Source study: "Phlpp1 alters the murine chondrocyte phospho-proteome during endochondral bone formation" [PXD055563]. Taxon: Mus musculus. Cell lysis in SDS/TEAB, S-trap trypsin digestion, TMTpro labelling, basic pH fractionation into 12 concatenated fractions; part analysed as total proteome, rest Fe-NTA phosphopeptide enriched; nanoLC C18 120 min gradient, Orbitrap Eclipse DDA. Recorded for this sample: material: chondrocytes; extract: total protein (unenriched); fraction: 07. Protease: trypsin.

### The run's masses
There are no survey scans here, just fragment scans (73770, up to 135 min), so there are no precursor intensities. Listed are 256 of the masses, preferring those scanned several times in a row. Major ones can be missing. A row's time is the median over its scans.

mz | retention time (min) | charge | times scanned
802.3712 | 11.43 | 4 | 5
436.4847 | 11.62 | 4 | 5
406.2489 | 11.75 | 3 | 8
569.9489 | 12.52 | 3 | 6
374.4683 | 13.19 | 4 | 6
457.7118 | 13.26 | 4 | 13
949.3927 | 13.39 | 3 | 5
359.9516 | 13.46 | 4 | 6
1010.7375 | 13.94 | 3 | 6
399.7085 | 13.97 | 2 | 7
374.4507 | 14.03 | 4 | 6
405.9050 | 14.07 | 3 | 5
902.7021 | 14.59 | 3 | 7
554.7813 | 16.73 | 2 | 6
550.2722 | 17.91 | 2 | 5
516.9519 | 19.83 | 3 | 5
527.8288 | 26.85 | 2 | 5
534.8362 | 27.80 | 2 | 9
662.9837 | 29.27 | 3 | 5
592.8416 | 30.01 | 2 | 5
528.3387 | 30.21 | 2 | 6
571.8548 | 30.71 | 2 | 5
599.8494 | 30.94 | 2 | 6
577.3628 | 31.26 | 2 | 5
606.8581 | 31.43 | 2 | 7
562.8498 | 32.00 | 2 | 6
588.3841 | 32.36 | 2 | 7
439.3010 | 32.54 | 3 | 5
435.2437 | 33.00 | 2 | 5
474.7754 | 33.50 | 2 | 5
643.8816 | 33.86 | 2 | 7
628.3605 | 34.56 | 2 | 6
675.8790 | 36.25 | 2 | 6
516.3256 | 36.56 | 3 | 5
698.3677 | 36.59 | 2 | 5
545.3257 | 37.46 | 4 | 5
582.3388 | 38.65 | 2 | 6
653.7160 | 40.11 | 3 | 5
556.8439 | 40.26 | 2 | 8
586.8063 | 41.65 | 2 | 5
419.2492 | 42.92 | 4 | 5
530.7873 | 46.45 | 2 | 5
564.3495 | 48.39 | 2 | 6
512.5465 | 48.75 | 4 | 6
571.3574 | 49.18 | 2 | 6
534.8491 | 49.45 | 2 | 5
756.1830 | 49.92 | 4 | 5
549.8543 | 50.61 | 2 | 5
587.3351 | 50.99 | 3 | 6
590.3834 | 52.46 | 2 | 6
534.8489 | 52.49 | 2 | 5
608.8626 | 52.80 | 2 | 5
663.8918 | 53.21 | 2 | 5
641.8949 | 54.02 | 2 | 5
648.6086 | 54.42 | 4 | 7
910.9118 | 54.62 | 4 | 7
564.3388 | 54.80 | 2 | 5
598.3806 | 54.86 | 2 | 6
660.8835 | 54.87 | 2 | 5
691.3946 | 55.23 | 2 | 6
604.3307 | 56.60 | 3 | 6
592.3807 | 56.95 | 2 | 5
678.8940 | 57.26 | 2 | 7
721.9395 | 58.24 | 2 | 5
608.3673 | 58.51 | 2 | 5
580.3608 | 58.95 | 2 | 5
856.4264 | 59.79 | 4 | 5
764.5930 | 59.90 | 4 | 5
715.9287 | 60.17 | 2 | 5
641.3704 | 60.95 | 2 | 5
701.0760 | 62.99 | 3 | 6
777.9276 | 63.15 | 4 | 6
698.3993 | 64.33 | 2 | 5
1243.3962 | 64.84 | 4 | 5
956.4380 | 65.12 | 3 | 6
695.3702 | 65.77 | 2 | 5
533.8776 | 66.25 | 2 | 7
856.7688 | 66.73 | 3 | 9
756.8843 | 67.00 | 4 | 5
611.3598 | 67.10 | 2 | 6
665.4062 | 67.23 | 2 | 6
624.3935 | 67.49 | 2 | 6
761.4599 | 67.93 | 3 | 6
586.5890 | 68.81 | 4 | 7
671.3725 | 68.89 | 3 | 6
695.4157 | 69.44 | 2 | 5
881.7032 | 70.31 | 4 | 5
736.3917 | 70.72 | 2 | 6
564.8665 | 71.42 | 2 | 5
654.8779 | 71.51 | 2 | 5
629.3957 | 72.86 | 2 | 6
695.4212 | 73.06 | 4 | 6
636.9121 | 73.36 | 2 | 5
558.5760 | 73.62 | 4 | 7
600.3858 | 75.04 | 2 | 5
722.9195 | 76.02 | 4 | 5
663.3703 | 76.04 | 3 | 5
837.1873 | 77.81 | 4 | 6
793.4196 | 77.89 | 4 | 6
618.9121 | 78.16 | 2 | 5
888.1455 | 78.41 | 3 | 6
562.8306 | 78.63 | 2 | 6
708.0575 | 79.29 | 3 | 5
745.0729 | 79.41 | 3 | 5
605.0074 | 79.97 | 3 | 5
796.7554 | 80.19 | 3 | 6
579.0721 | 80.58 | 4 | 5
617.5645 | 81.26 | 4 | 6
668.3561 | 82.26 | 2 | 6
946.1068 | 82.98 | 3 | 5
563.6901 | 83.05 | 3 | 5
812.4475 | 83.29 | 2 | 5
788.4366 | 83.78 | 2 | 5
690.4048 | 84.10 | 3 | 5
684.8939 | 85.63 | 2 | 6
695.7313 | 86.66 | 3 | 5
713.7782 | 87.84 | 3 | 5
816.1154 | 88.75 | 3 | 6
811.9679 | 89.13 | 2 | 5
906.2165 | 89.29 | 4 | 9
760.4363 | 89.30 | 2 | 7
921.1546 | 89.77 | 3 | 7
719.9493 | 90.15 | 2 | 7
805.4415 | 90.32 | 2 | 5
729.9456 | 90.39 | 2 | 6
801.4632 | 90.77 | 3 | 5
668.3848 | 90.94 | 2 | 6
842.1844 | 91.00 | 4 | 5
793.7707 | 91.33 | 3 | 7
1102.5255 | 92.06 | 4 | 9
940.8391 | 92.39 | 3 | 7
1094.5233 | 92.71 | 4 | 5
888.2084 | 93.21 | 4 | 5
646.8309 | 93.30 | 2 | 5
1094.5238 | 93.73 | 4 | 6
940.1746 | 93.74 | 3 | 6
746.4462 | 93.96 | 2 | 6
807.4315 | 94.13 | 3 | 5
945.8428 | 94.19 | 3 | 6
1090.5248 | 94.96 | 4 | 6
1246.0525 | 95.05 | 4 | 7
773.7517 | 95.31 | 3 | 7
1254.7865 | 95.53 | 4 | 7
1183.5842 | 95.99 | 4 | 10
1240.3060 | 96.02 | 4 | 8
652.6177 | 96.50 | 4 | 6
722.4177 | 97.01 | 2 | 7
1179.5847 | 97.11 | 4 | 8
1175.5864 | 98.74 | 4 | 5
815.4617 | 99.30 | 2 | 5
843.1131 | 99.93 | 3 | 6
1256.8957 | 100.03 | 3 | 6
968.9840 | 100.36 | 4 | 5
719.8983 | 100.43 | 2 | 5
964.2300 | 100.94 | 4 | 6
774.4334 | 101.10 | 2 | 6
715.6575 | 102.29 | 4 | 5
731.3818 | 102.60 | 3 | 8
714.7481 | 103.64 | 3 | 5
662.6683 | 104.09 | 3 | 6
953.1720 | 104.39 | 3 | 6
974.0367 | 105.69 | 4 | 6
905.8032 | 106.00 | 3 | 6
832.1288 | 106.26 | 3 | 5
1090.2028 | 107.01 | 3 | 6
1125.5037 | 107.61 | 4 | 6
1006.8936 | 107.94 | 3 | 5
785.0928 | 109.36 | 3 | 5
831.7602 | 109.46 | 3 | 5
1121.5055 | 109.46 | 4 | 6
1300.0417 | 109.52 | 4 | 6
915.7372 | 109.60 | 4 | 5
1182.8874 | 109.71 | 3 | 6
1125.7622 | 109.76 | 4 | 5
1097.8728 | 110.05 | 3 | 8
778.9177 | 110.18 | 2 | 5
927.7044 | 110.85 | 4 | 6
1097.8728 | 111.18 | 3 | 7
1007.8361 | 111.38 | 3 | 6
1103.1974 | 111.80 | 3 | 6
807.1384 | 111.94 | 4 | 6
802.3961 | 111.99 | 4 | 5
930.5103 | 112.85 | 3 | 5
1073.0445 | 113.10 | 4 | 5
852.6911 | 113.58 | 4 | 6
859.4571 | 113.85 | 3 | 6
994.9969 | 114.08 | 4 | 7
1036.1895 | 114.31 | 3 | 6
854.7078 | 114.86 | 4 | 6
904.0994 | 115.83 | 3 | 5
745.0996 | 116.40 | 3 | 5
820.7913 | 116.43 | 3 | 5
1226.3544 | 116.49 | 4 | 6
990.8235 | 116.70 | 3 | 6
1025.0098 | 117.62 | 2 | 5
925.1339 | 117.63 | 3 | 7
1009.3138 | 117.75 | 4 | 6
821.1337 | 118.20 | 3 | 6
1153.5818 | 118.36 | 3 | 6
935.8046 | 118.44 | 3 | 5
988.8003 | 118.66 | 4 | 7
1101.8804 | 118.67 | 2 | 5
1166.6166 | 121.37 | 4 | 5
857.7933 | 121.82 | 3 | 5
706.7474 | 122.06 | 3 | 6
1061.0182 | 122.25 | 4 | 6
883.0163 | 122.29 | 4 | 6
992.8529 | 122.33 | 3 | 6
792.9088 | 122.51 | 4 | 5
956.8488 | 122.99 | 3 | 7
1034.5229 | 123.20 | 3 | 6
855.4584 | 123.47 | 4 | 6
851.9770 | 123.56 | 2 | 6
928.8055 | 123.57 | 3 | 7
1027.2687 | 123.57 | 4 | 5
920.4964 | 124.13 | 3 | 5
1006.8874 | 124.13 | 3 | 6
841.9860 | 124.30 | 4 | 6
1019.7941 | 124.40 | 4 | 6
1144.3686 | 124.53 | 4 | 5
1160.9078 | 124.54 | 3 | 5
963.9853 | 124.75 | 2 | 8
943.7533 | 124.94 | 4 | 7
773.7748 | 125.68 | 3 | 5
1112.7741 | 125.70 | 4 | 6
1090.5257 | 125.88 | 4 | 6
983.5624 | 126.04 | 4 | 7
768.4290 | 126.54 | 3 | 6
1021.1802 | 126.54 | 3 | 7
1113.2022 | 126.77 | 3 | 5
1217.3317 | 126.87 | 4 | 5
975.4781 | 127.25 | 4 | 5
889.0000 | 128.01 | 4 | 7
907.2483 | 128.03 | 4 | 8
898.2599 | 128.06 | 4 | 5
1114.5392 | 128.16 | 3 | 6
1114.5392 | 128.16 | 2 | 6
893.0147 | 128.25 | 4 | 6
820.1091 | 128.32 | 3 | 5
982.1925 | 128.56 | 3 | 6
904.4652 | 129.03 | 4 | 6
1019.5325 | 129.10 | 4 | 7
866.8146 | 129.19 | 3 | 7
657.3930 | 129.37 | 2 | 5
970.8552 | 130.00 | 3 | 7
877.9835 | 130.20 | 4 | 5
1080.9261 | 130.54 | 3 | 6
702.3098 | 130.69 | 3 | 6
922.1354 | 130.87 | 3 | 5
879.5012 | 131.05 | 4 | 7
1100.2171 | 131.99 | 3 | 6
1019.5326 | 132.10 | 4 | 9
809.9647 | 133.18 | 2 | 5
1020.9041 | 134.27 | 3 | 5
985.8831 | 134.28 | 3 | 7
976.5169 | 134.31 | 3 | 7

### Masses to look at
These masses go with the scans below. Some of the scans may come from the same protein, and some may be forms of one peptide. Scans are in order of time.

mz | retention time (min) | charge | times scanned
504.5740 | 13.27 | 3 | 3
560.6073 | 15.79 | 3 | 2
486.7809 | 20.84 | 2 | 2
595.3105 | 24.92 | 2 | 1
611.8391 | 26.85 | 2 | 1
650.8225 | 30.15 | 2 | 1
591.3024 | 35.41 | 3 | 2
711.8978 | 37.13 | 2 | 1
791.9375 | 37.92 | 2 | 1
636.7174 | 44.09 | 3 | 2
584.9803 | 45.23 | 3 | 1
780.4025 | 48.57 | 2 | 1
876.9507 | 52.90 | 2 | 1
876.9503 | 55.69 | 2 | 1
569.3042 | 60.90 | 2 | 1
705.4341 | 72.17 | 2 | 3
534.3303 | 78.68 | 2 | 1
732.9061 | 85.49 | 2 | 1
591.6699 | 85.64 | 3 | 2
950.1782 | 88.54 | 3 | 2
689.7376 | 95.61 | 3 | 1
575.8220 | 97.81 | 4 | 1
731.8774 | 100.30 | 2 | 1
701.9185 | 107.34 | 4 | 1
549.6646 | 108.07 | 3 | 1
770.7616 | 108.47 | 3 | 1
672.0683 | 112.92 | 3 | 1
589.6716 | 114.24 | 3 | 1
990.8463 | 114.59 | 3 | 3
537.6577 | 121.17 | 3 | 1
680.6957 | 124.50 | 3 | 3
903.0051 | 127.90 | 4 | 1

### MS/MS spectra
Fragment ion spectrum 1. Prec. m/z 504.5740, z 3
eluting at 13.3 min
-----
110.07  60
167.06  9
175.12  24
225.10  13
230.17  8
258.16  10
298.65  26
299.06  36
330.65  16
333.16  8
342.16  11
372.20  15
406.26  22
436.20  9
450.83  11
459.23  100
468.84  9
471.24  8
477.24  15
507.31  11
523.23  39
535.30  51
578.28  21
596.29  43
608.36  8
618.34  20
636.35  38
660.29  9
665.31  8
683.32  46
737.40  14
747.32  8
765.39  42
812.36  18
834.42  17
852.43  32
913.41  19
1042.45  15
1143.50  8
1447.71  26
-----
Explained peaks:
- y1, 175.12
- y3, 436.20
- y4, 523.23
- y5, 660.29
- y5^2, 330.65
- y6, 747.32
- b1, 406.26
- b2, 535.30
- b3, 636.35
- b4, 765.39
- b5, 852.43
- y2-CH4SO, 258.16
- y3-CH4SO, 372.20
- y4-CH4SO, 459.23
- y5-CH4SO, 596.29
- y5-CH4SO^2, 298.65
- y6-CH4SO, 683.32
- y7-CH4SO, 812.36
- y8-CH4SO, 913.41
- y9-CH4SO, 1042.45
- b3-H2O, 618.34
- b5-H2O, 834.42
- a2, 507.31
- a3, 608.36
- a4, 737.40
- internal-SH, 225.10
- imm. H, 110.07
Putative peptide: (+304.21)-TETESHSNM(+15.99)R
Match confidence: 99%
Lower-ranked matches: none
Protein: Pericentriolar material 1 protein (Pcm1, Q9R0L6)

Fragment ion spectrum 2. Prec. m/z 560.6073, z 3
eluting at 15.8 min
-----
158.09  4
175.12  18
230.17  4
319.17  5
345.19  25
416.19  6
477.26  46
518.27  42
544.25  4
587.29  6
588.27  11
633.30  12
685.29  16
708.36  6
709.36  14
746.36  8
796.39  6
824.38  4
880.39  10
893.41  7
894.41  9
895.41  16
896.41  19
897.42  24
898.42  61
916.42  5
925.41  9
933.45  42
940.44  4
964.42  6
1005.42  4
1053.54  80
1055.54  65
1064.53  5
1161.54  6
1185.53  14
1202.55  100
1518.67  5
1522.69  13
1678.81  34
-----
Explained peaks:
- y1, 175.12
- y4, 518.27
- y5, 633.30
- y8, 933.45
- y11, 1202.55
- b2, 477.26
- b5, 746.36
- b9, 1161.54
- y1-NH3, 158.09
- y8-NH3, 916.42
- y10-H2O^2, 544.25
- y11-NH3, 1185.53
- precursor, 1678.81
- internal-DSGR, 416.19
Putative peptide: (+304.21)-GDPGDSGRDSQQR with an M+1 precursor
Match confidence: 85%
Lower-ranked matches: none
Protein: Collagen alpha-3(VI) chain (Col6a3, E9PWQ3)

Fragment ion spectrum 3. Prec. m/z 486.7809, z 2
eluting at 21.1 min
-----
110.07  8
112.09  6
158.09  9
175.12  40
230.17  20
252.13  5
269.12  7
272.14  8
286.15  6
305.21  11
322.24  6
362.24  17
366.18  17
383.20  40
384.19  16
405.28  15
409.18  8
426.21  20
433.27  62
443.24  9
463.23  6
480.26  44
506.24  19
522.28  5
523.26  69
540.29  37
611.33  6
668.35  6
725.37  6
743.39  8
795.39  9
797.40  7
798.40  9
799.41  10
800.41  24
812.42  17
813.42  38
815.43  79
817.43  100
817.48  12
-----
Explained peaks:
- y1, 175.12
- y4, 443.24
- y5, 540.29
- y6, 611.33
- b1, 362.24
- b2, 433.27
- y1-NH3, 158.09
- y2-NH3, 272.14
- y4-NH3, 426.21
- y5-NH3, 523.26
- a2, 405.28
- internal-PPG, 252.13
- internal-PGN, 269.12
- internal-PPGN, 366.18
- imm. R-NH3, 112.09
- cleaved tag, 305.21
Putative peptide: (+304.21)-GAPPGNR
Match confidence: 99%
Lower-ranked matches: none
Protein: SAFB-like transcription modulator (Sltm, Q8CH25)

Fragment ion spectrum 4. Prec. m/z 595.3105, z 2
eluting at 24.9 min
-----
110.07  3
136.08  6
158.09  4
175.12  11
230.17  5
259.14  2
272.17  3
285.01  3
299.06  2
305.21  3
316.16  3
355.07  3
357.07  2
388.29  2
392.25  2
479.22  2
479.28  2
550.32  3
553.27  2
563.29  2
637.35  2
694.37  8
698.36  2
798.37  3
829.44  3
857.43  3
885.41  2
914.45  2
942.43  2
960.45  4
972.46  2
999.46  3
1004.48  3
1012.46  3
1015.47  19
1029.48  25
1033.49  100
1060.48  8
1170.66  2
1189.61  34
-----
Explained peaks:
- y1, 175.12
- y5, 553.27
- y8, 798.37
- b1, 392.25
- b2, 479.28
- b3, 550.32
- b4, 637.35
- b5, 694.37
- b6, 857.43
- b7, 914.45
- y1-NH3, 158.09
- y2-NH3, 259.14
- y3-NH3, 316.16
- y4-NH3, 479.22
- a6, 829.44
- precursor, 1189.61
- imm. Y, 136.08
- cleaved tag, 305.21
Putative peptide: (+304.21)-SSASGYGTR
Match confidence: 99%
Lower-ranked matches: none
Protein: SAFB-like transcription modulator (Sltm, Q8CH25)

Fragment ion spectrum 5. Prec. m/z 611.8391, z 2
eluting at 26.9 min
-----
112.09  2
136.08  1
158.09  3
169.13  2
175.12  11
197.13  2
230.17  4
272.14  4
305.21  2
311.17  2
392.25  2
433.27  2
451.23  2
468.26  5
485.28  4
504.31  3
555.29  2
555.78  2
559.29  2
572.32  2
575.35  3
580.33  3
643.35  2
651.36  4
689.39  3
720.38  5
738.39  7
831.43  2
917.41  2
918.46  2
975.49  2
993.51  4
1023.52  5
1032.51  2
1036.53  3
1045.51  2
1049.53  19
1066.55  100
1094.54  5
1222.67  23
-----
Explained peaks:
- y1, 175.12
- y4, 485.28
- y5, 572.32
- y6, 643.35
- y8, 831.43
- b1, 392.25
- b3, 580.33
- b4, 651.36
- b5, 738.39
- y1-NH3, 158.09
- y2-NH3, 272.14
- y4-NH3, 468.26
- y5-NH3, 555.29
- b5-H2O, 720.38
- precursor, 1222.67
- internal-PVN, 311.17
- imm. R-NH3, 112.09
- cleaved tag, 305.21
Putative peptide: (+304.21)-SSTASPVNR
Match confidence: 99%
Lower-ranked matches: none
Protein: SAFB-like transcription modulator (Sltm, Q8CH25)

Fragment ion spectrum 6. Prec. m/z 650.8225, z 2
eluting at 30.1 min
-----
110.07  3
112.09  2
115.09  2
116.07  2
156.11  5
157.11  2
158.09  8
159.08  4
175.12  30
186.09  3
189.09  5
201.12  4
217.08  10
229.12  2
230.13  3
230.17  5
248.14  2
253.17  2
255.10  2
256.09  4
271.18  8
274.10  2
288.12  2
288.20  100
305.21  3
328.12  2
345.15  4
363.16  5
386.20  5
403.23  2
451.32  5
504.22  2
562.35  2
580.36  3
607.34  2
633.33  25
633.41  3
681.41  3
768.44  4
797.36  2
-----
Explained peaks:
- y1, 451.32
- y2, 580.36
- y3, 681.41
- y4, 768.44
- b2, 217.08
- b3, 288.12
- y2-H2O, 562.35
- a2, 189.09
- cleaved tag, 305.21
Putative peptide: SEANMSTEK(+304.21)
Match confidence: 90%
Lower-ranked matches: none
Protein: SAFB-like transcription modulator (Sltm, Q8CH25)

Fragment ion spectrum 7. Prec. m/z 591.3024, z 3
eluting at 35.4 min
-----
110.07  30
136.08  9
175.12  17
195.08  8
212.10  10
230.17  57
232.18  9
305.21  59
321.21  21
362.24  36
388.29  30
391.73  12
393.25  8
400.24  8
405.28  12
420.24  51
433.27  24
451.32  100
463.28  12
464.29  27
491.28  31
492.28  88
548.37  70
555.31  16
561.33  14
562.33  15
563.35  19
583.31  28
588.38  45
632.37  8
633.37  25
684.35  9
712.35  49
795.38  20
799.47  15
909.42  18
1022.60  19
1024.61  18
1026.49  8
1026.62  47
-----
Explained peaks:
- y1, 451.32
- y2, 588.38
- y4, 799.47
- y4^2, 400.24
- b1, 420.24
- b2, 583.31
- b3, 712.35
- y4-NH3^2, 391.73
- b4-CH4SO, 795.38
- b5-CH4SO, 909.42
- a2, 555.31
- a3, 684.35
- imm. H, 110.07
- imm. Y, 136.08
- cleaved tag, 305.21
Putative peptide: (+304.21)-DYEM(+15.99)NPNHK(+304.21)
Match confidence: 99%
Lower-ranked matches: none
Protein: SAFB-like transcription modulator (Sltm, Q8CH25)

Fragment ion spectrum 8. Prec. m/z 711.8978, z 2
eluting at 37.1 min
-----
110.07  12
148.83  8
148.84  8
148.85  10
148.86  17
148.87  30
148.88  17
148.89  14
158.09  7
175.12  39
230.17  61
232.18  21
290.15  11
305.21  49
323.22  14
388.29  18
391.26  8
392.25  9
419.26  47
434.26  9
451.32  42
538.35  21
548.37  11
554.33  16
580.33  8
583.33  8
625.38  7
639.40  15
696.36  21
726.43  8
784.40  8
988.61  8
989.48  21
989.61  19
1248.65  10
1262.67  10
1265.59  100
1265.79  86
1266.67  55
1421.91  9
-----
Explained peaks:
- y1, 451.32
- y2, 538.35
- y3, 639.40
- y4, 726.43
- b1, 419.26
- b3, 696.36
- a1, 391.26
- a2, 554.33
- cleaved tag, 305.21
Putative peptide: (+304.21)-NYNSTSK(+304.21) with an M+1 precursor
Match confidence: 99%
Lower-ranked matches: none
Protein: Anaphase-promoting complex subunit 4 (Anapc4, Q91W96)

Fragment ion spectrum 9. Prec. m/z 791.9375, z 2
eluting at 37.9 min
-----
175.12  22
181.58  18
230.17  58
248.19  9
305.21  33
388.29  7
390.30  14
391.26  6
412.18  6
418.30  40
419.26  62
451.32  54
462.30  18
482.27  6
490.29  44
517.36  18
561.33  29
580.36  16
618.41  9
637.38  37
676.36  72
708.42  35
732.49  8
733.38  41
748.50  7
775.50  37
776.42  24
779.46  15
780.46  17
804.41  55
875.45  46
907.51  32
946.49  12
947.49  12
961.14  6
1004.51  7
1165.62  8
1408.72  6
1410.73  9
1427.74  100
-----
Explained peaks:
- y1, 451.32
- y2, 580.36
- y3, 637.38
- y4, 708.42
- y5, 779.46
- y7, 907.51
- b1, 419.26
- b2, 490.29
- b3, 561.33
- b4, 676.36
- b5, 733.38
- b6, 804.41
- b7, 875.45
- b8, 946.49
- a1, 391.26
- a2, 462.30
- a6, 776.42
- cleaved tag, 305.21
- b8+i, 947.49
Putative peptide: (+304.21)-NAADGAAAGEK(+304.21)
Match confidence: 99%
Lower-ranked matches: none
Protein: Amino acid transporter heavy chain SLC3A2 (Slc3a2, P10852)

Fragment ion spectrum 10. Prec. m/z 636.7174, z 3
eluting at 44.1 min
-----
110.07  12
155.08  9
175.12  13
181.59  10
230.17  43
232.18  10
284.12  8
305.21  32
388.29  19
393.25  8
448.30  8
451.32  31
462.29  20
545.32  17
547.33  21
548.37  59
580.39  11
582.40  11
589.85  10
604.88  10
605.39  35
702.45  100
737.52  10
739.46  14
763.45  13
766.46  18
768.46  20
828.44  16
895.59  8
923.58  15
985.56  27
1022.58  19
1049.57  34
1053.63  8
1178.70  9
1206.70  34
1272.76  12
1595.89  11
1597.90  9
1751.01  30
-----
Explained peaks:
- y1, 451.32
- y2, 548.37
- y3, 605.39
- y4, 702.45
- y7, 985.56
- b1, 737.52
- b3, 923.58
- b3^2, 462.29
- b6, 1206.70
- a3, 895.59
- a6, 1178.70
- internal-PG, 155.08
- internal-GEP, 284.12
- cleaved tag, 305.21
Putative peptide: (+304.21)-K(+304.21)GEPGEPGPK(+304.21)
Match confidence: 99%
Lower-ranked matches: none
Protein: Collagen alpha-3(VI) chain (Col6a3, E9PWQ3)

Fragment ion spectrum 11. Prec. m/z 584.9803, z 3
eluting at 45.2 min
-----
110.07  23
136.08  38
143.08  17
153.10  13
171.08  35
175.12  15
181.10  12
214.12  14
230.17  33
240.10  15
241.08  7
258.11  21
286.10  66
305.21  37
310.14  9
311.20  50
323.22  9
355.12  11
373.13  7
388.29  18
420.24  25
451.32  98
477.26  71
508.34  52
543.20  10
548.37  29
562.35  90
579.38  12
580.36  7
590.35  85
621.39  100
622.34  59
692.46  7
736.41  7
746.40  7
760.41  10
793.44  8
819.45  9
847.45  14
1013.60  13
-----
Explained peaks:
- y1, 451.32
- y2, 508.34
- y3, 621.39
- y3^2, 311.20
- y4, 736.41
- y5, 793.44
- b1, 420.24
- b2, 477.26
- b3, 590.35
- b5, 760.41
- b6, 847.45
- a3, 562.35
- a6, 819.45
- internal-P(+15.99)G-CO, 143.08
- internal-P(+15.99)G, 171.08
- internal-P(+15.99)GS-H2O, 240.10
- internal-P(+15.99)GS, 258.11
- internal-P(+15.99)GD, 286.10
- internal-SP(+15.99)GD, 373.13
- internal-P(+15.99)GSP(+15.99)GD, 543.20
- cleaved tag, 305.21
Putative peptide: (+304.21)-DGIP(+15.99)GSP(+15.99)GDP(+15.99)GK(+304.21)
Match confidence: 75%
Lower-ranked matches: none
Protein: Collagen alpha-3(VI) chain (Col6a3, E9PWQ3), if the peptide is right

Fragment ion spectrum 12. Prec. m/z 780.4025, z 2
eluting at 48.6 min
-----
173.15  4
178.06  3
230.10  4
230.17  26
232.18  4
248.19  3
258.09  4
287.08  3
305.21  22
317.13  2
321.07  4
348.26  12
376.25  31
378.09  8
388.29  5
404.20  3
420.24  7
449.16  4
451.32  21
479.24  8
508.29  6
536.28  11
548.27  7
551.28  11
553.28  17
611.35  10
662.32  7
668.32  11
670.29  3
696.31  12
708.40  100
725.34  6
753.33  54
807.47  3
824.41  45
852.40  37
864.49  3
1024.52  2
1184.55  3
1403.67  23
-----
Explained peaks:
- y1, 451.32
- y2, 611.35
- y3, 708.40
- y4, 807.47
- y5, 864.49
- y6, 1024.52
- y7, 1184.55
- b1, 376.25
- b2, 536.28
- b3, 696.31
- b4, 753.33
- b5, 852.40
- a1, 348.26
- a2, 508.29
- a3, 668.32
- a4, 725.34
- a5, 824.41
- internal-PC(+57.02)-CO, 230.10
- internal-PC(+57.02), 258.09
- internal-C(+57.02)GV, 317.13
- internal-C(+57.02)C(+57.02), 321.07
- internal-C(+57.02)C(+57.02)G, 378.09
- cleaved tag, 305.21
Putative peptide: (+304.21)-AC(+57.02)C(+57.02)GVPC(+57.02)K(+304.21)
Match confidence: 99%
Lower-ranked matches: none
Protein: Collagen alpha-3(VI) chain (Col6a3, E9PWQ3)

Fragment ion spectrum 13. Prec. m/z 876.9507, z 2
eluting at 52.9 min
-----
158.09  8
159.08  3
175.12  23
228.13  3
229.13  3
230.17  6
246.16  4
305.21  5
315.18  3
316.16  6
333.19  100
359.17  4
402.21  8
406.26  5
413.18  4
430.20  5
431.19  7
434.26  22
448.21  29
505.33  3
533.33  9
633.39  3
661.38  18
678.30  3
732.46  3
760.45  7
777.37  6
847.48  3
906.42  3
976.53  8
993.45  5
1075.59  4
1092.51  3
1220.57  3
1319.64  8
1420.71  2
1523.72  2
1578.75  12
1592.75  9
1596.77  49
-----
Explained peaks:
- y1, 175.12
- y2, 246.16
- y3, 333.19
- y4, 448.21
- y6, 678.30
- y7, 777.37
- y8, 906.42
- y9, 993.45
- y10, 1092.51
- y11, 1220.57
- y12, 1319.64
- b1, 434.26
- b2, 533.33
- b3, 661.38
- b4, 760.45
- b5, 847.48
- b6, 976.53
- b7, 1075.59
- b10, 1420.71
- y1-NH3, 158.09
- y2-NH3, 229.13
- y3-H2O, 315.18
- y3-NH3, 316.16
- y4-H2O, 430.20
- y4-NH3, 431.19
- a1, 406.26
- a2, 505.33
- a3, 633.39
- a4, 732.46
- internal-SA, 159.08
- internal-VQ, 228.13
- cleaved tag, 305.21
Putative peptide: (+304.21)-EVQVSEVTEN(+0.98)SAR
Match confidence: 99%
Lower-ranked matches: none
Protein: Collagen alpha-3(VI) chain (Col6a3, E9PWQ3)

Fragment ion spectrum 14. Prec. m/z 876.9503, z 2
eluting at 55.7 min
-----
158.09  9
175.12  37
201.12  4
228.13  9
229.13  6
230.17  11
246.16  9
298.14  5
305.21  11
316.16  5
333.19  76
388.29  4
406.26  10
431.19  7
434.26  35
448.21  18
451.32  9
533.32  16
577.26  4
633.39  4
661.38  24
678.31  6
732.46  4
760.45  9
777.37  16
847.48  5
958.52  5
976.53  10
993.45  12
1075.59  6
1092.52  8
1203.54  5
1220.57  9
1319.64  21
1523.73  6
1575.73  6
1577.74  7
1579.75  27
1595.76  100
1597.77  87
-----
The same precursor as scan 13, but 3 min later. The peaks in common include scan 13's y3, y4, y6, y7, y9, y10, y11 and y12.
Explained peaks:
- y1, 175.12
- y2, 246.16
- y3, 333.19
- y4, 448.21
- y5, 577.26
- y6, 678.31
- y7, 777.37
- y9, 993.45
- y10, 1092.52
- y11, 1220.57
- y12, 1319.64
- b1, 434.26
- b2, 533.32
- b3, 661.38
- b4, 760.45
- b5, 847.48
- b6, 976.53
- b7, 1075.59
- y1-NH3, 158.09
- y2-NH3, 229.13
- y3-NH3, 316.16
- y4-NH3, 431.19
- y11-NH3, 1203.54
- b6-H2O, 958.52
- a1, 406.26
- a3, 633.39
- a4, 732.46
- internal-VT, 201.12
- internal-VQ, 228.13
- cleaved tag, 305.21
Putative peptide: (+304.21)-EVQVSEVTEN(+0.98)SAR
Match confidence: 99%
Lower-ranked matches: none
Protein: Collagen alpha-3(VI) chain (Col6a3, E9PWQ3)

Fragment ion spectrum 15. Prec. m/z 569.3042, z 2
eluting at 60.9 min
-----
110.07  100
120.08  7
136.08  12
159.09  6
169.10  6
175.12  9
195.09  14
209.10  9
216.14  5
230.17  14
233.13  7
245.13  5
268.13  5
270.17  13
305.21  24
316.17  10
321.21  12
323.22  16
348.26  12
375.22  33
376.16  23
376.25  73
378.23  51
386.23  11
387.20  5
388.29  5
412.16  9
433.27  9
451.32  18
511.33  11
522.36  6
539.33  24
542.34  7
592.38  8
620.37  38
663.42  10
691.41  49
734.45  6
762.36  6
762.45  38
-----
Explained peaks:
- y3, 376.16
- y7, 762.36
- b1, 376.25
- b3, 620.37
- b4, 691.41
- b5, 762.45
- a1, 348.26
- a3, 592.38
- a4, 663.42
- a5, 734.45
- internal-HG, 195.09
- internal-AH, 209.10
- internal-PF, 245.13
- internal-PFA, 316.17
- internal-PFAA, 387.20
- imm. H, 110.07
- imm. F, 120.08
- imm. Y, 136.08
- cleaved tag, 305.21
Putative peptide: (+304.21)-APFAAHGY
Match confidence: 85%
Lower-ranked matches: none
Protein: Proteasome subunit beta type-2 (Psmb2, Q9R1P3)

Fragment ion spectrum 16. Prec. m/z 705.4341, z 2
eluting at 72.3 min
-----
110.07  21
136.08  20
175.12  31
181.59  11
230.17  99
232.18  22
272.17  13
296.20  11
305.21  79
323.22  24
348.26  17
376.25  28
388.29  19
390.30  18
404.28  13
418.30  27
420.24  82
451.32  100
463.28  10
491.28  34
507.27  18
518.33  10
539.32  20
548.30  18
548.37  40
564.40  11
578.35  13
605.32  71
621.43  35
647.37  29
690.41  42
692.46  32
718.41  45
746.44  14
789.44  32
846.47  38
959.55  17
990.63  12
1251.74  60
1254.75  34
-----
Explained peaks:
- y1, 451.32
- y2, 564.40
- y3, 621.43
- y4, 692.46
- y8, 990.63
- b1, 420.24
- b2, 491.28
- b3, 548.30
- b4, 605.32
- b5, 718.41
- b6, 789.44
- b7, 846.47
- b8, 959.55
- a2, 463.28
- a5, 690.41
- cleaved tag, 305.21
Putative peptide: (+304.21)-DAGGIAGLK(+304.21)
Match confidence: 99%
Lower-ranked matches: none
Protein: Amino acid transporter heavy chain SLC3A2 (Slc3a2, P10852)

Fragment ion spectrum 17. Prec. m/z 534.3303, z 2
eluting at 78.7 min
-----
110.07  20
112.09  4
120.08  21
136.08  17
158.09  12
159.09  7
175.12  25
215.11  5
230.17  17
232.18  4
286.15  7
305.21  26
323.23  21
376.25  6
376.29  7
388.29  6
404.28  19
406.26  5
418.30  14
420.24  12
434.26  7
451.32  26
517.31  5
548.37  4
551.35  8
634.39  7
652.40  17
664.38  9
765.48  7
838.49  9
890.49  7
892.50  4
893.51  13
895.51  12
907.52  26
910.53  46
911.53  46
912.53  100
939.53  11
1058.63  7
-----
Explained peaks:
- y1, 175.12
- y5, 517.31
- y6, 664.38
- b1, 404.28
- b2, 551.35
- b3, 652.40
- b4, 765.48
- y1-NH3, 158.09
- y2-NH3, 215.11
- y3-NH3, 286.15
- b3-H2O, 634.39
- a1, 376.29
- imm. R-NH3, 112.09
- imm. F, 120.08
- cleaved tag, 305.21
Putative peptide: (+304.21)-VFTLAGR
Match confidence: 99%
Lower-ranked matches: none
Protein: L-fucose kinase (Fcsk, Q7TMC8)

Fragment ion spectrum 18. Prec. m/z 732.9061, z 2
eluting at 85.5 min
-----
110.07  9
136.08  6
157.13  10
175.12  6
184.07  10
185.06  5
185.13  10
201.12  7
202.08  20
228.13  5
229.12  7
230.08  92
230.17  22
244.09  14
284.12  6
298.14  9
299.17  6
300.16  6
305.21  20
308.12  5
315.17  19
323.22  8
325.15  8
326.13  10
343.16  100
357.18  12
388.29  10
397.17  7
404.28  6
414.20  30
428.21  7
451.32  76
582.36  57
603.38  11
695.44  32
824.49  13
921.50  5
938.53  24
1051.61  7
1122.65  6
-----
Explained peaks:
- y1, 451.32
- y2, 582.36
- y3, 695.44
- y4, 824.49
- y5, 938.53
- y6, 1051.61
- y7, 1122.65
- b2, 230.08
- b3, 343.16
- b4, 414.20
- y5-NH3, 921.50
- b3-H2O, 325.15
- b3-NH3, 326.13
- b4-NH3, 397.17
- a2, 202.08
- a3, 315.17
- internal-IA-CO, 157.13
- internal-IA, 185.13
- internal-DI-CO, 201.12
- internal-IN, 228.13
- internal-DI, 229.12
- internal-NE, 244.09
- internal-AIN, 299.17
- internal-DIA, 300.16
- internal-INE, 357.18
- internal-AINE, 428.21
- cleaved tag, 305.21
Putative peptide: NDIAINELMK(+304.21)
Match confidence: 99%
Lower-ranked matches: none
Protein: 26S proteasome non-ATPase regulatory subunit 7 (Psmd7, P26516)

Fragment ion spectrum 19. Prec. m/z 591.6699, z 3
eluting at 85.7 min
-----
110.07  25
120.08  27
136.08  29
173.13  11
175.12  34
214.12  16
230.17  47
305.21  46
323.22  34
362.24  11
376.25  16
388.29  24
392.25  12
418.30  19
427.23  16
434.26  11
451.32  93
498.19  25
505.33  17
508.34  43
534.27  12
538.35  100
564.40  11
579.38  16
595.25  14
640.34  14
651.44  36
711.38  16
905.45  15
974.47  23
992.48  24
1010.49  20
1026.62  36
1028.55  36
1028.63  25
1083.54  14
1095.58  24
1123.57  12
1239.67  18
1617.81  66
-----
Explained peaks:
- y1, 451.32
- y2, 508.34
- y3, 579.38
- b3, 214.12
- b6, 427.23
- b9, 640.34
- b10, 711.38
- cleaved tag, 305.21
Putative peptide: AAAAAAAAAAAAAAAGAAGK(+304.21)
Match confidence: 90%
Lower-ranked matches: none
Protein: Solute carrier family 12 member 2 (Slc12a2, P55012)

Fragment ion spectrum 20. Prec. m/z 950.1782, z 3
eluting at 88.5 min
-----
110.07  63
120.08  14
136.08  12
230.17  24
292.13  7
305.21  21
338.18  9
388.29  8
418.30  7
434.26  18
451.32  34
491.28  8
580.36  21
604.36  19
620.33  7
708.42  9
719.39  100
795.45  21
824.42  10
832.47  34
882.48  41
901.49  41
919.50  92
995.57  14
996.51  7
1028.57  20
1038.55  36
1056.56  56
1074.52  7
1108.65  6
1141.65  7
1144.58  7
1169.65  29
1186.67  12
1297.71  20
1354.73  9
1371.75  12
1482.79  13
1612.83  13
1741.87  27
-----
Explained peaks:
- y1, 451.32
- y2, 580.36
- y3, 708.42
- y4, 795.45
- y5, 882.48
- y6, 995.57
- y7, 1108.65
- b1, 434.26
- b2, 491.28
- b3, 604.36
- b4, 719.39
- b5, 832.47
- b6, 919.50
- b7, 1056.56
- b8, 1169.65
- b9, 1297.71
- b10, 1354.73
- b11, 1482.79
- b6-H2O, 901.49
- b7-H2O, 1038.55
- a7, 1028.57
- a8, 1141.65
- internal-ISH, 338.18
- imm. H, 110.07
- cleaved tag, 305.21
Putative peptide: (+304.21)-EGLDISHLQGQEELLSSQEK(+304.21)
Match confidence: 99%
Lower-ranked matches: none
Protein: Solute carrier family 12 member 2 (Slc12a2, P55012)

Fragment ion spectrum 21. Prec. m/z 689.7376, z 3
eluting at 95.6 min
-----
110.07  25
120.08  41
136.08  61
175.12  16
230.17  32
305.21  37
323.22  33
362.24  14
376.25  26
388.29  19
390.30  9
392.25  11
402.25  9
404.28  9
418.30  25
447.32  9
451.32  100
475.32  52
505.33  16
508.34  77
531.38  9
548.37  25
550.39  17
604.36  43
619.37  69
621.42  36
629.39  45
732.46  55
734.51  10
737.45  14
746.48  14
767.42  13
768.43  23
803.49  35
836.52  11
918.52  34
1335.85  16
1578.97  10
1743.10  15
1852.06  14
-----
Explained peaks:
- y1, 451.32
- y2, 508.34
- y3, 621.42
- y4, 734.51
- b1, 392.25
- b2, 505.33
- b3, 619.37
- b4, 732.46
- b5, 803.49
- b6, 918.52
- cleaved tag, 305.21
Putative peptide: (+304.21)-SLNIADQEGTLLGK(+304.21)
Match confidence: 99%
Lower-ranked matches: none
Protein: SURP and G-patch domain-containing protein 2 (Sugp2, Q8CH09)

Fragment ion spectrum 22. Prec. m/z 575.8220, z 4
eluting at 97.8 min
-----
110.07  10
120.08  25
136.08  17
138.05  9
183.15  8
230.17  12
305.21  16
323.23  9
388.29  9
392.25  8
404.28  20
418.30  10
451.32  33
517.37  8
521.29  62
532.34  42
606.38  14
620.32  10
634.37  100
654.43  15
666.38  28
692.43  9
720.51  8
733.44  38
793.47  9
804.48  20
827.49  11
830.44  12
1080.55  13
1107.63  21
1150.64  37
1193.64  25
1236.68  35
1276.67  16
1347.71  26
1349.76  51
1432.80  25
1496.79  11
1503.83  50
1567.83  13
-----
Explained peaks:
- y1, 451.32
- y3, 720.51
- y6, 1107.63
- y7, 1236.68
- y8, 1349.76
- y9, 1496.79
- y10, 1567.83
- b1, 392.25
- b2, 521.29
- b3, 634.37
- b4, 733.44
- b5, 804.48
- b8, 1193.64
- y8-H2O^2, 666.38
- y9-CH4SO, 1432.80
- y10-CH4SO, 1503.83
- a3, 606.38
- precursor^2, 1150.64
- cleaved tag, 305.21
Putative peptide: (+304.21)-SELVAM(+15.99)LEEEELRK(+304.21)
Match confidence: 99%
Lower-ranked matches: none
Protein: ADP-ribosylation factor-like protein 1 (Arl1, P61211)

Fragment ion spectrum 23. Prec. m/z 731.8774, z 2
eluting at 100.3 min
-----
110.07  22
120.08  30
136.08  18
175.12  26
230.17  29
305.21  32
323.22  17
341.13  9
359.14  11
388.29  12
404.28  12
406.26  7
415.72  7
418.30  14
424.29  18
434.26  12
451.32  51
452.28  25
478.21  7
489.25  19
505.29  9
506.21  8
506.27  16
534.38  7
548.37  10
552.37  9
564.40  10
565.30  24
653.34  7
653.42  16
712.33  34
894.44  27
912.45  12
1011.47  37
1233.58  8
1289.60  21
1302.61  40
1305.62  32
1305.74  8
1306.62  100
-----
Explained peaks:
- y1, 175.12
- y4, 506.27
- y5, 653.34
- y8, 1011.47
- b1, 452.28
- y4-NH3, 489.25
- a1, 424.29
- internal-PTC(+57.02)-H2O, 341.13
- internal-PTC(+57.02), 359.14
- internal-PTC(+57.02)F, 506.21
- imm. F, 120.08
- cleaved tag, 305.21
Putative peptide: (+304.21)-FPTC(+57.02)FPSFR
Match confidence: 99%
Lower-ranked matches: none
Protein: Anaphase-promoting complex subunit 4 (Anapc4, Q91W96)

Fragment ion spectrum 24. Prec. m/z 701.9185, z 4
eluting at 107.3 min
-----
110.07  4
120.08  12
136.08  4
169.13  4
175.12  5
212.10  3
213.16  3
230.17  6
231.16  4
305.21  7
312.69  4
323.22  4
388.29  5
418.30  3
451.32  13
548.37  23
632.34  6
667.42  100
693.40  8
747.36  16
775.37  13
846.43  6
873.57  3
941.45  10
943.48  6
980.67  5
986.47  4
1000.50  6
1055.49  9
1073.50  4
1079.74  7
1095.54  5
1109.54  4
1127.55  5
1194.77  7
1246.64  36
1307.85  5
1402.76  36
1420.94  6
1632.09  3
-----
Explained peaks:
- y1, 451.32
- y2, 548.37
- y3, 980.67
- y4, 1079.74
- y5, 1194.77
- y6, 1307.85
- y7, 1420.94
- b1^2, 231.16
- b2^2, 312.69
- b3, 775.37
- b5, 986.47
- b6, 1073.50
- b6-H2O, 1055.49
- imm. Y, 136.08
- cleaved tag, 305.21
Putative peptide: (+304.21)-RYC(+47.98)PNSVLVIIDVK(+304.21)PK(+304.21)
Match confidence: 90%
Lower-ranked matches: none
Protein: 26S proteasome non-ATPase regulatory subunit 7 (Psmd7, P26516)

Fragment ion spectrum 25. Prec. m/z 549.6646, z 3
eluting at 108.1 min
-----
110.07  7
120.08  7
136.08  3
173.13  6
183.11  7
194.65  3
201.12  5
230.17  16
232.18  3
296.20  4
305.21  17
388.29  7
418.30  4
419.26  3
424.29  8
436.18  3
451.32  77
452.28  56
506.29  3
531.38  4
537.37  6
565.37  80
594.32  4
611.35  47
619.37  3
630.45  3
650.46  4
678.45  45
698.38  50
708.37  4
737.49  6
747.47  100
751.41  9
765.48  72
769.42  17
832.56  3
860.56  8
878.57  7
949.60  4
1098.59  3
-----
Explained peaks:
- y1, 451.32
- y2, 611.35
- y3, 698.38
- y4, 769.42
- b1, 452.28
- b2, 565.37
- b3, 678.45
- b4, 765.48
- b5, 878.57
- b6, 949.60
- y2-NH3, 594.32
- y4-H2O, 751.41
- b4-H2O, 747.47
- b5-H2O, 860.56
- a1, 424.29
- a2, 537.37
- a3, 650.46
- a4, 737.49
- internal-LS-CO, 173.13
- internal-LS-H2O, 183.11
- internal-LS, 201.12
- imm. F, 120.08
- cleaved tag, 305.21
Putative peptide: (+304.21)-FILSLASC(+57.02)K(+304.21)
Match confidence: 99%
Lower-ranked matches: none
Protein: RNA cytidine acetyltransferase (Nat10, Q8K224)

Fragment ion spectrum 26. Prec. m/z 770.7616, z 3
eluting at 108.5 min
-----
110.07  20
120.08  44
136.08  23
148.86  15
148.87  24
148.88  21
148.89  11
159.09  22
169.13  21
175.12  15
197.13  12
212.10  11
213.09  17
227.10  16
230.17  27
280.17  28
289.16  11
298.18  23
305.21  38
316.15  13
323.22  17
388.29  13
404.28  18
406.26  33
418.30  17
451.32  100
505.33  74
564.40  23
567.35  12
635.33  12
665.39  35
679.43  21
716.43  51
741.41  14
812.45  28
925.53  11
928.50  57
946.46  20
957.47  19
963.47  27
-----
Explained peaks:
- y1, 451.32
- y2, 564.40
- y3, 679.43
- b1, 406.26
- b2, 505.33
- b4, 716.43
- b6, 928.50
- internal-PVT-H2O, 280.17
- internal-PVT, 298.18
- imm. F, 120.08
- cleaved tag, 305.21
Putative peptide: (+304.21)-TVPNPDPVTMFQDIK(+304.21)
Match confidence: 99%
Lower-ranked matches: none
Protein: Rac GTPase-activating protein 1 (Racgap1, Q9WVM1)

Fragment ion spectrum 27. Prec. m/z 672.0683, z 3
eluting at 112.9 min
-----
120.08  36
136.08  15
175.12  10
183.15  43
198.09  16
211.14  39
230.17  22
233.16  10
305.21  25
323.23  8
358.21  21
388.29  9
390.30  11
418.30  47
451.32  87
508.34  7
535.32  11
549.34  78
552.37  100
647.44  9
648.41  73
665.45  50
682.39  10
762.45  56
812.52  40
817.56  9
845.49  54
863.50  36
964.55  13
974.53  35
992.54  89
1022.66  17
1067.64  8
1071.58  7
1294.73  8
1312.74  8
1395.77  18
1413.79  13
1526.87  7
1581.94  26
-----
Explained peaks:
- y1, 451.32
- y2, 552.37
- y3, 665.45
- y4, 812.52
- y6, 1022.66
- b1, 418.30
- b2, 549.34
- b3, 648.41
- b4, 762.45
- b5, 863.50
- b6, 992.54
- y3-H2O, 647.44
- b5-H2O, 845.49
- b6-H2O, 974.53
- b7-H2O, 1071.58
- a1, 390.30
- a6, 964.55
- internal-PL-CO, 183.15
- internal-PL, 211.14
- internal-PLF, 358.21
- imm. F, 120.08
- cleaved tag, 305.21
Putative peptide: (+304.21)-LMVNTEPLFLTK(+304.21)
Match confidence: 99%
Lower-ranked matches: none
Protein: Collagen alpha-3(VI) chain (Col6a3, E9PWQ3)

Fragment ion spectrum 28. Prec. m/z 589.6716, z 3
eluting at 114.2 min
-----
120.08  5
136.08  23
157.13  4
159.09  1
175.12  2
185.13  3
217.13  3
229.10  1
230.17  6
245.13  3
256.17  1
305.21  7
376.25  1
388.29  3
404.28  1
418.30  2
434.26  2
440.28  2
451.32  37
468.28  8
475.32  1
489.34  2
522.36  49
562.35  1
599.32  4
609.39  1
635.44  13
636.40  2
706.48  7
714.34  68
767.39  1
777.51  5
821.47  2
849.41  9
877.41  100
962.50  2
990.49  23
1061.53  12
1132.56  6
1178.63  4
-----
Explained peaks:
- y1, 451.32
- y2, 522.36
- y3, 635.44
- y4, 706.48
- y5, 777.51
- b1, 468.28
- b2, 599.32
- b3, 714.34
- b4, 877.41
- b5, 990.49
- b6, 1061.53
- b7, 1132.56
- a1, 440.28
- a4, 849.41
- a5, 962.50
- internal-LA-CO, 157.13
- internal-LA, 185.13
- internal-LAA, 256.17
- imm. Y, 136.08
- cleaved tag, 305.21
Putative peptide: (+304.21)-YMDYLAALAK(+304.21)
Match confidence: 99%
Lower-ranked matches: none
Protein: Proteasome subunit beta type-2 (Psmb2, Q9R1P3)

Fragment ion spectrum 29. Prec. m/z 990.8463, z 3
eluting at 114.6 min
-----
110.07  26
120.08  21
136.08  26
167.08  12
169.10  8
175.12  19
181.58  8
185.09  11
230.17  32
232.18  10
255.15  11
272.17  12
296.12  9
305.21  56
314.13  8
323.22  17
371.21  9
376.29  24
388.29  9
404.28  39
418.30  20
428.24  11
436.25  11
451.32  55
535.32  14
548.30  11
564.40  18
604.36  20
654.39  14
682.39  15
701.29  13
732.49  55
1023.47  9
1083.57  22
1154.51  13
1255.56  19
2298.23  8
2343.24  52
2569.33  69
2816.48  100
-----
Explained peaks:
- y1, 451.32
- y2, 564.40
- y4, 732.49
- b2, 548.30
- b6, 1023.47
- b7, 1154.51
- b8, 1255.56
- cleaved tag, 305.21
Putative peptide: (+304.21)-QDM(+15.99)EQAMTPSEMANALGLPALK(+304.21)
Match confidence: 90%
Lower-ranked matches: none
Protein: ADP-ribosylation factor-like protein 1 (Arl1, P61211)

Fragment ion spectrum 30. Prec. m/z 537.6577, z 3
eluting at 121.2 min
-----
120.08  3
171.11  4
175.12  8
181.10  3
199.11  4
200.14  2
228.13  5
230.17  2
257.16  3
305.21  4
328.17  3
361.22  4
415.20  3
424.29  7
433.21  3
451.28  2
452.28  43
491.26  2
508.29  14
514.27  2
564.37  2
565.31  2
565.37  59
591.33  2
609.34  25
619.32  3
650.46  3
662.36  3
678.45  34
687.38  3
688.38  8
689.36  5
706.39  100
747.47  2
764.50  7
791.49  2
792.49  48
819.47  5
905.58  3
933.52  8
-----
Explained peaks:
- y1, 175.12
- y3, 361.22
- y4, 508.29
- y5, 609.34
- y6, 706.39
- y7, 819.47
- y8, 933.52
- b1, 452.28
- b2, 565.37
- b3, 678.45
- b4, 792.49
- b5, 905.58
- y2-NH3, 257.16
- y4-NH3, 491.26
- y5-H2O, 591.33
- y6-H2O, 688.38
- y6-NH3, 689.36
- a1, 424.29
- a3, 650.46
- a4, 764.50
- internal-PT-CO, 171.11
- internal-PT-H2O, 181.10
- internal-PT, 199.11
- internal-LN-CO, 200.14
- internal-LN, 228.13
- internal-PTFS, 433.21
- imm. F, 120.08
- cleaved tag, 305.21
Putative peptide: (+304.21)-FILNLPTFSVR
Match confidence: 99%
Lower-ranked matches: none
Protein: Proteasome subunit beta type-2 (Psmb2, Q9R1P3)

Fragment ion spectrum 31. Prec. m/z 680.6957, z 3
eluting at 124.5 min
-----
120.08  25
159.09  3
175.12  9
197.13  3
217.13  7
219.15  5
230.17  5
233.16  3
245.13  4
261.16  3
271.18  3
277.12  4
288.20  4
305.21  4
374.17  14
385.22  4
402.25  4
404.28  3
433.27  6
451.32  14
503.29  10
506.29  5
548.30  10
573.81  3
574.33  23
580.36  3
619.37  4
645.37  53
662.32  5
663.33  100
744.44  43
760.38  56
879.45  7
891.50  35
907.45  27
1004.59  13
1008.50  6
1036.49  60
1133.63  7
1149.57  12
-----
Explained peaks:
- y1, 175.12
- y2, 288.20
- y3, 402.25
- y4, 503.29
- y5, 574.33
- y6, 645.37
- y7, 744.44
- y8, 891.50
- y9, 1004.59
- y10, 1133.63
- b1, 433.27
- b2, 548.30
- b3, 663.33
- b4, 760.38
- b5, 907.45
- b6, 1036.49
- b7, 1149.57
- y2-NH3, 271.18
- y3-NH3, 385.22
- a5, 879.45
- a6, 1008.50
- internal-PF-CO, 217.13
- internal-LF-CO, 233.16
- internal-PF, 245.13
- internal-LF, 261.16
- internal-FE, 277.12
- internal-PFE, 374.17
- imm. F, 120.08
- cleaved tag, 305.21
Putative peptide: (+304.21)-QDDPFELFVAATNIR
Match confidence: 99%
Lower-ranked matches: none
Protein: RNA cytidine acetyltransferase (Nat10, Q8K224)

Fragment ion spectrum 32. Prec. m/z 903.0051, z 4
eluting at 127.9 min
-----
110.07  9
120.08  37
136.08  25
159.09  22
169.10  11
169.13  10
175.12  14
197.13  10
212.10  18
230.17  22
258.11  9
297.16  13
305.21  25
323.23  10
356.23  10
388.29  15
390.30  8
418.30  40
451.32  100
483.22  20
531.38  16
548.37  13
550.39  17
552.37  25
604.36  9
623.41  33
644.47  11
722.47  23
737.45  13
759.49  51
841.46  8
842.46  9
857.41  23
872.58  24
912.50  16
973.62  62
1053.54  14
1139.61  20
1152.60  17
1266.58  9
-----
Explained peaks:
- y1, 451.32
- y2, 552.37
- y3, 623.41
- y4, 722.47
- b1, 418.30
- b2, 531.38
- b3, 644.47
- b4, 759.49
- b5, 872.58
- b6, 973.62
- a1, 390.30
- internal-PA, 169.10
- internal-PN, 212.10
- internal-PAQ, 297.16
- internal-PAQAD, 483.22
- imm. F, 120.08
- imm. Y, 136.08
- imm. W, 159.09
- cleaved tag, 305.21
Putative peptide: (+304.21)-IILDLTPNYQGQNAWFLPAQADIVATK(+304.21)
Match confidence: 90%
Lower-ranked matches: none
Protein: Amino acid transporter heavy chain SLC3A2 (Slc3a2, P10852)

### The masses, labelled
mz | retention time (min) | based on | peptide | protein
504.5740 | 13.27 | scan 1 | (+304.21)-TETESHSNM(+15.99)R | Pcm1
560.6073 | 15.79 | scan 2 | (+304.21)-GDPGDSGRDSQQR with an M+1 precursor | Col6a3
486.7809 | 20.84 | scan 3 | (+304.21)-GAPPGNR | Sltm
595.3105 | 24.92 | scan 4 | (+304.21)-SSASGYGTR | Sltm
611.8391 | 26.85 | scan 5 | (+304.21)-SSTASPVNR | Sltm
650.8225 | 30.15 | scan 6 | SEANMSTEK(+304.21) | Sltm
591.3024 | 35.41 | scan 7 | (+304.21)-DYEM(+15.99)NPNHK(+304.21) | Sltm
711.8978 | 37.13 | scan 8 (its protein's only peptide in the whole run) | (+304.21)-NYNSTSK(+304.21) with an M+1 precursor | Anapc4 (rests on one peptide)
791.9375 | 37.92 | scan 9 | (+304.21)-NAADGAAAGEK(+304.21) | Slc3a2
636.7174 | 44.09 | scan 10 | (+304.21)-K(+304.21)GEPGEPGPK(+304.21) | Col6a3
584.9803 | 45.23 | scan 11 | (+304.21)-DGIP(+15.99)GSP(+15.99)GDP(+15.99)GK(+304.21) (uncertain) | Col6a3, if the peptide is right
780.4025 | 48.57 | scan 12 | (+304.21)-AC(+57.02)C(+57.02)GVPC(+57.02)K(+304.21) | Col6a3
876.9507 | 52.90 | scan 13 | (+304.21)-EVQVSEVTEN(+0.98)SAR | Col6a3
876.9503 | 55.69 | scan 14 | (+304.21)-EVQVSEVTEN(+0.98)SAR | Col6a3
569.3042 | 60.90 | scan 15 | (+304.21)-APFAAHGY | Psmb2
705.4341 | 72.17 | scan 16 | (+304.21)-DAGGIAGLK(+304.21) | Slc3a2
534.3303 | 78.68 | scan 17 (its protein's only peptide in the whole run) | (+304.21)-VFTLAGR | Fcsk (rests on one peptide)
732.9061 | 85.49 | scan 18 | NDIAINELMK(+304.21) | Psmd7
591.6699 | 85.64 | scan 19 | AAAAAAAAAAAAAAAGAAGK(+304.21) | Slc12a2
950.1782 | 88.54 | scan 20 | (+304.21)-EGLDISHLQGQEELLSSQEK(+304.21) | Slc12a2
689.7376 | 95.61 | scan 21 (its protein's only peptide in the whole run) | (+304.21)-SLNIADQEGTLLGK(+304.21) | Sugp2 (rests on one peptide)
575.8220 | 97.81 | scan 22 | (+304.21)-SELVAM(+15.99)LEEEELRK(+304.21) | Arl1
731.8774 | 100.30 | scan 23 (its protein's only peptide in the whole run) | (+304.21)-FPTC(+57.02)FPSFR | Anapc4 (rests on one peptide)
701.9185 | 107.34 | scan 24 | (+304.21)-RYC(+47.98)PNSVLVIIDVK(+304.21)PK(+304.21) | Psmd7
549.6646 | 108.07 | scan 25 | (+304.21)-FILSLASC(+57.02)K(+304.21) | Nat10
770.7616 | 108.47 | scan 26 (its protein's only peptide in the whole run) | (+304.21)-TVPNPDPVTMFQDIK(+304.21) | Racgap1 (rests on one peptide)
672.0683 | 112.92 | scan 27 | (+304.21)-LMVNTEPLFLTK(+304.21) | Col6a3
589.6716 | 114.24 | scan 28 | (+304.21)-YMDYLAALAK(+304.21) | Psmb2
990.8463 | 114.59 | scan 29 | (+304.21)-QDM(+15.99)EQAMTPSEMANALGLPALK(+304.21) | Arl1
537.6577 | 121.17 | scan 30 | (+304.21)-FILNLPTFSVR | Psmb2
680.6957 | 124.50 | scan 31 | (+304.21)-QDDPFELFVAATNIR | Nat10
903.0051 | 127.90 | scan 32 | (+304.21)-IILDLTPNYQGQNAWFLPAQADIVATK(+304.21) | Slc3a2

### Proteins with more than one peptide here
- Scans 2, 10, 12, 13, 14 and 27: 5 peptides of Collagen alpha-3(VI) chain (Col6a3, E9PWQ3). These scans cover residues 2025-2032, 2152-2164, 2269-2278, 3110-3122 and 3213-3224 of its 3284 residues. Scan 11 may belong here too.
- Scans 3, 4, 5, 6 and 7: 5 peptides of SAFB-like transcription modulator (Sltm, Q8CH25). These scans cover residues 296-304, 882-890, 912-927 and 995-1003 of its 1031 residues.
- Scans 8 and 23: 2 peptides of Anaphase-promoting complex subunit 4 (Anapc4, Q91W96). These scans cover residues 4-12 and 148-154 of its 807 residues.
- Scans 9, 16 and 32: 3 peptides of Amino acid transporter heavy chain SLC3A2 (Slc3a2, P10852). These scans cover residues 25-35, 130-138 and 197-223 of its 526 residues.
- Scans 15, 28 and 30: 3 peptides of Proteasome subunit beta type-2 (Psmb2, Q9R1P3). These scans cover residues 117-134 and 171-181 of its 201 residues.
- Scans 18 and 24: 2 peptides of 26S proteasome non-ATPase regulatory subunit 7 (Psmd7, P26516). These scans cover residues 104-129 of its 321 residues.
- Scans 19 and 20: 2 peptides of Solute carrier family 12 member 2 (Slc12a2, P55012). These scans cover residues 90-109 and 917-936 of its 1205 residues.
- Scans 22 and 29: 2 peptides of ADP-ribosylation factor-like protein 1 (Arl1, P61211). These scans cover residues 105-118 and 128-149 of its 181 residues.
- Scans 25 and 31: 2 peptides of RNA cytidine acetyltransferase (Nat10, Q8K224). These scans cover residues 89-103 and 187-195 of its 1024 residues.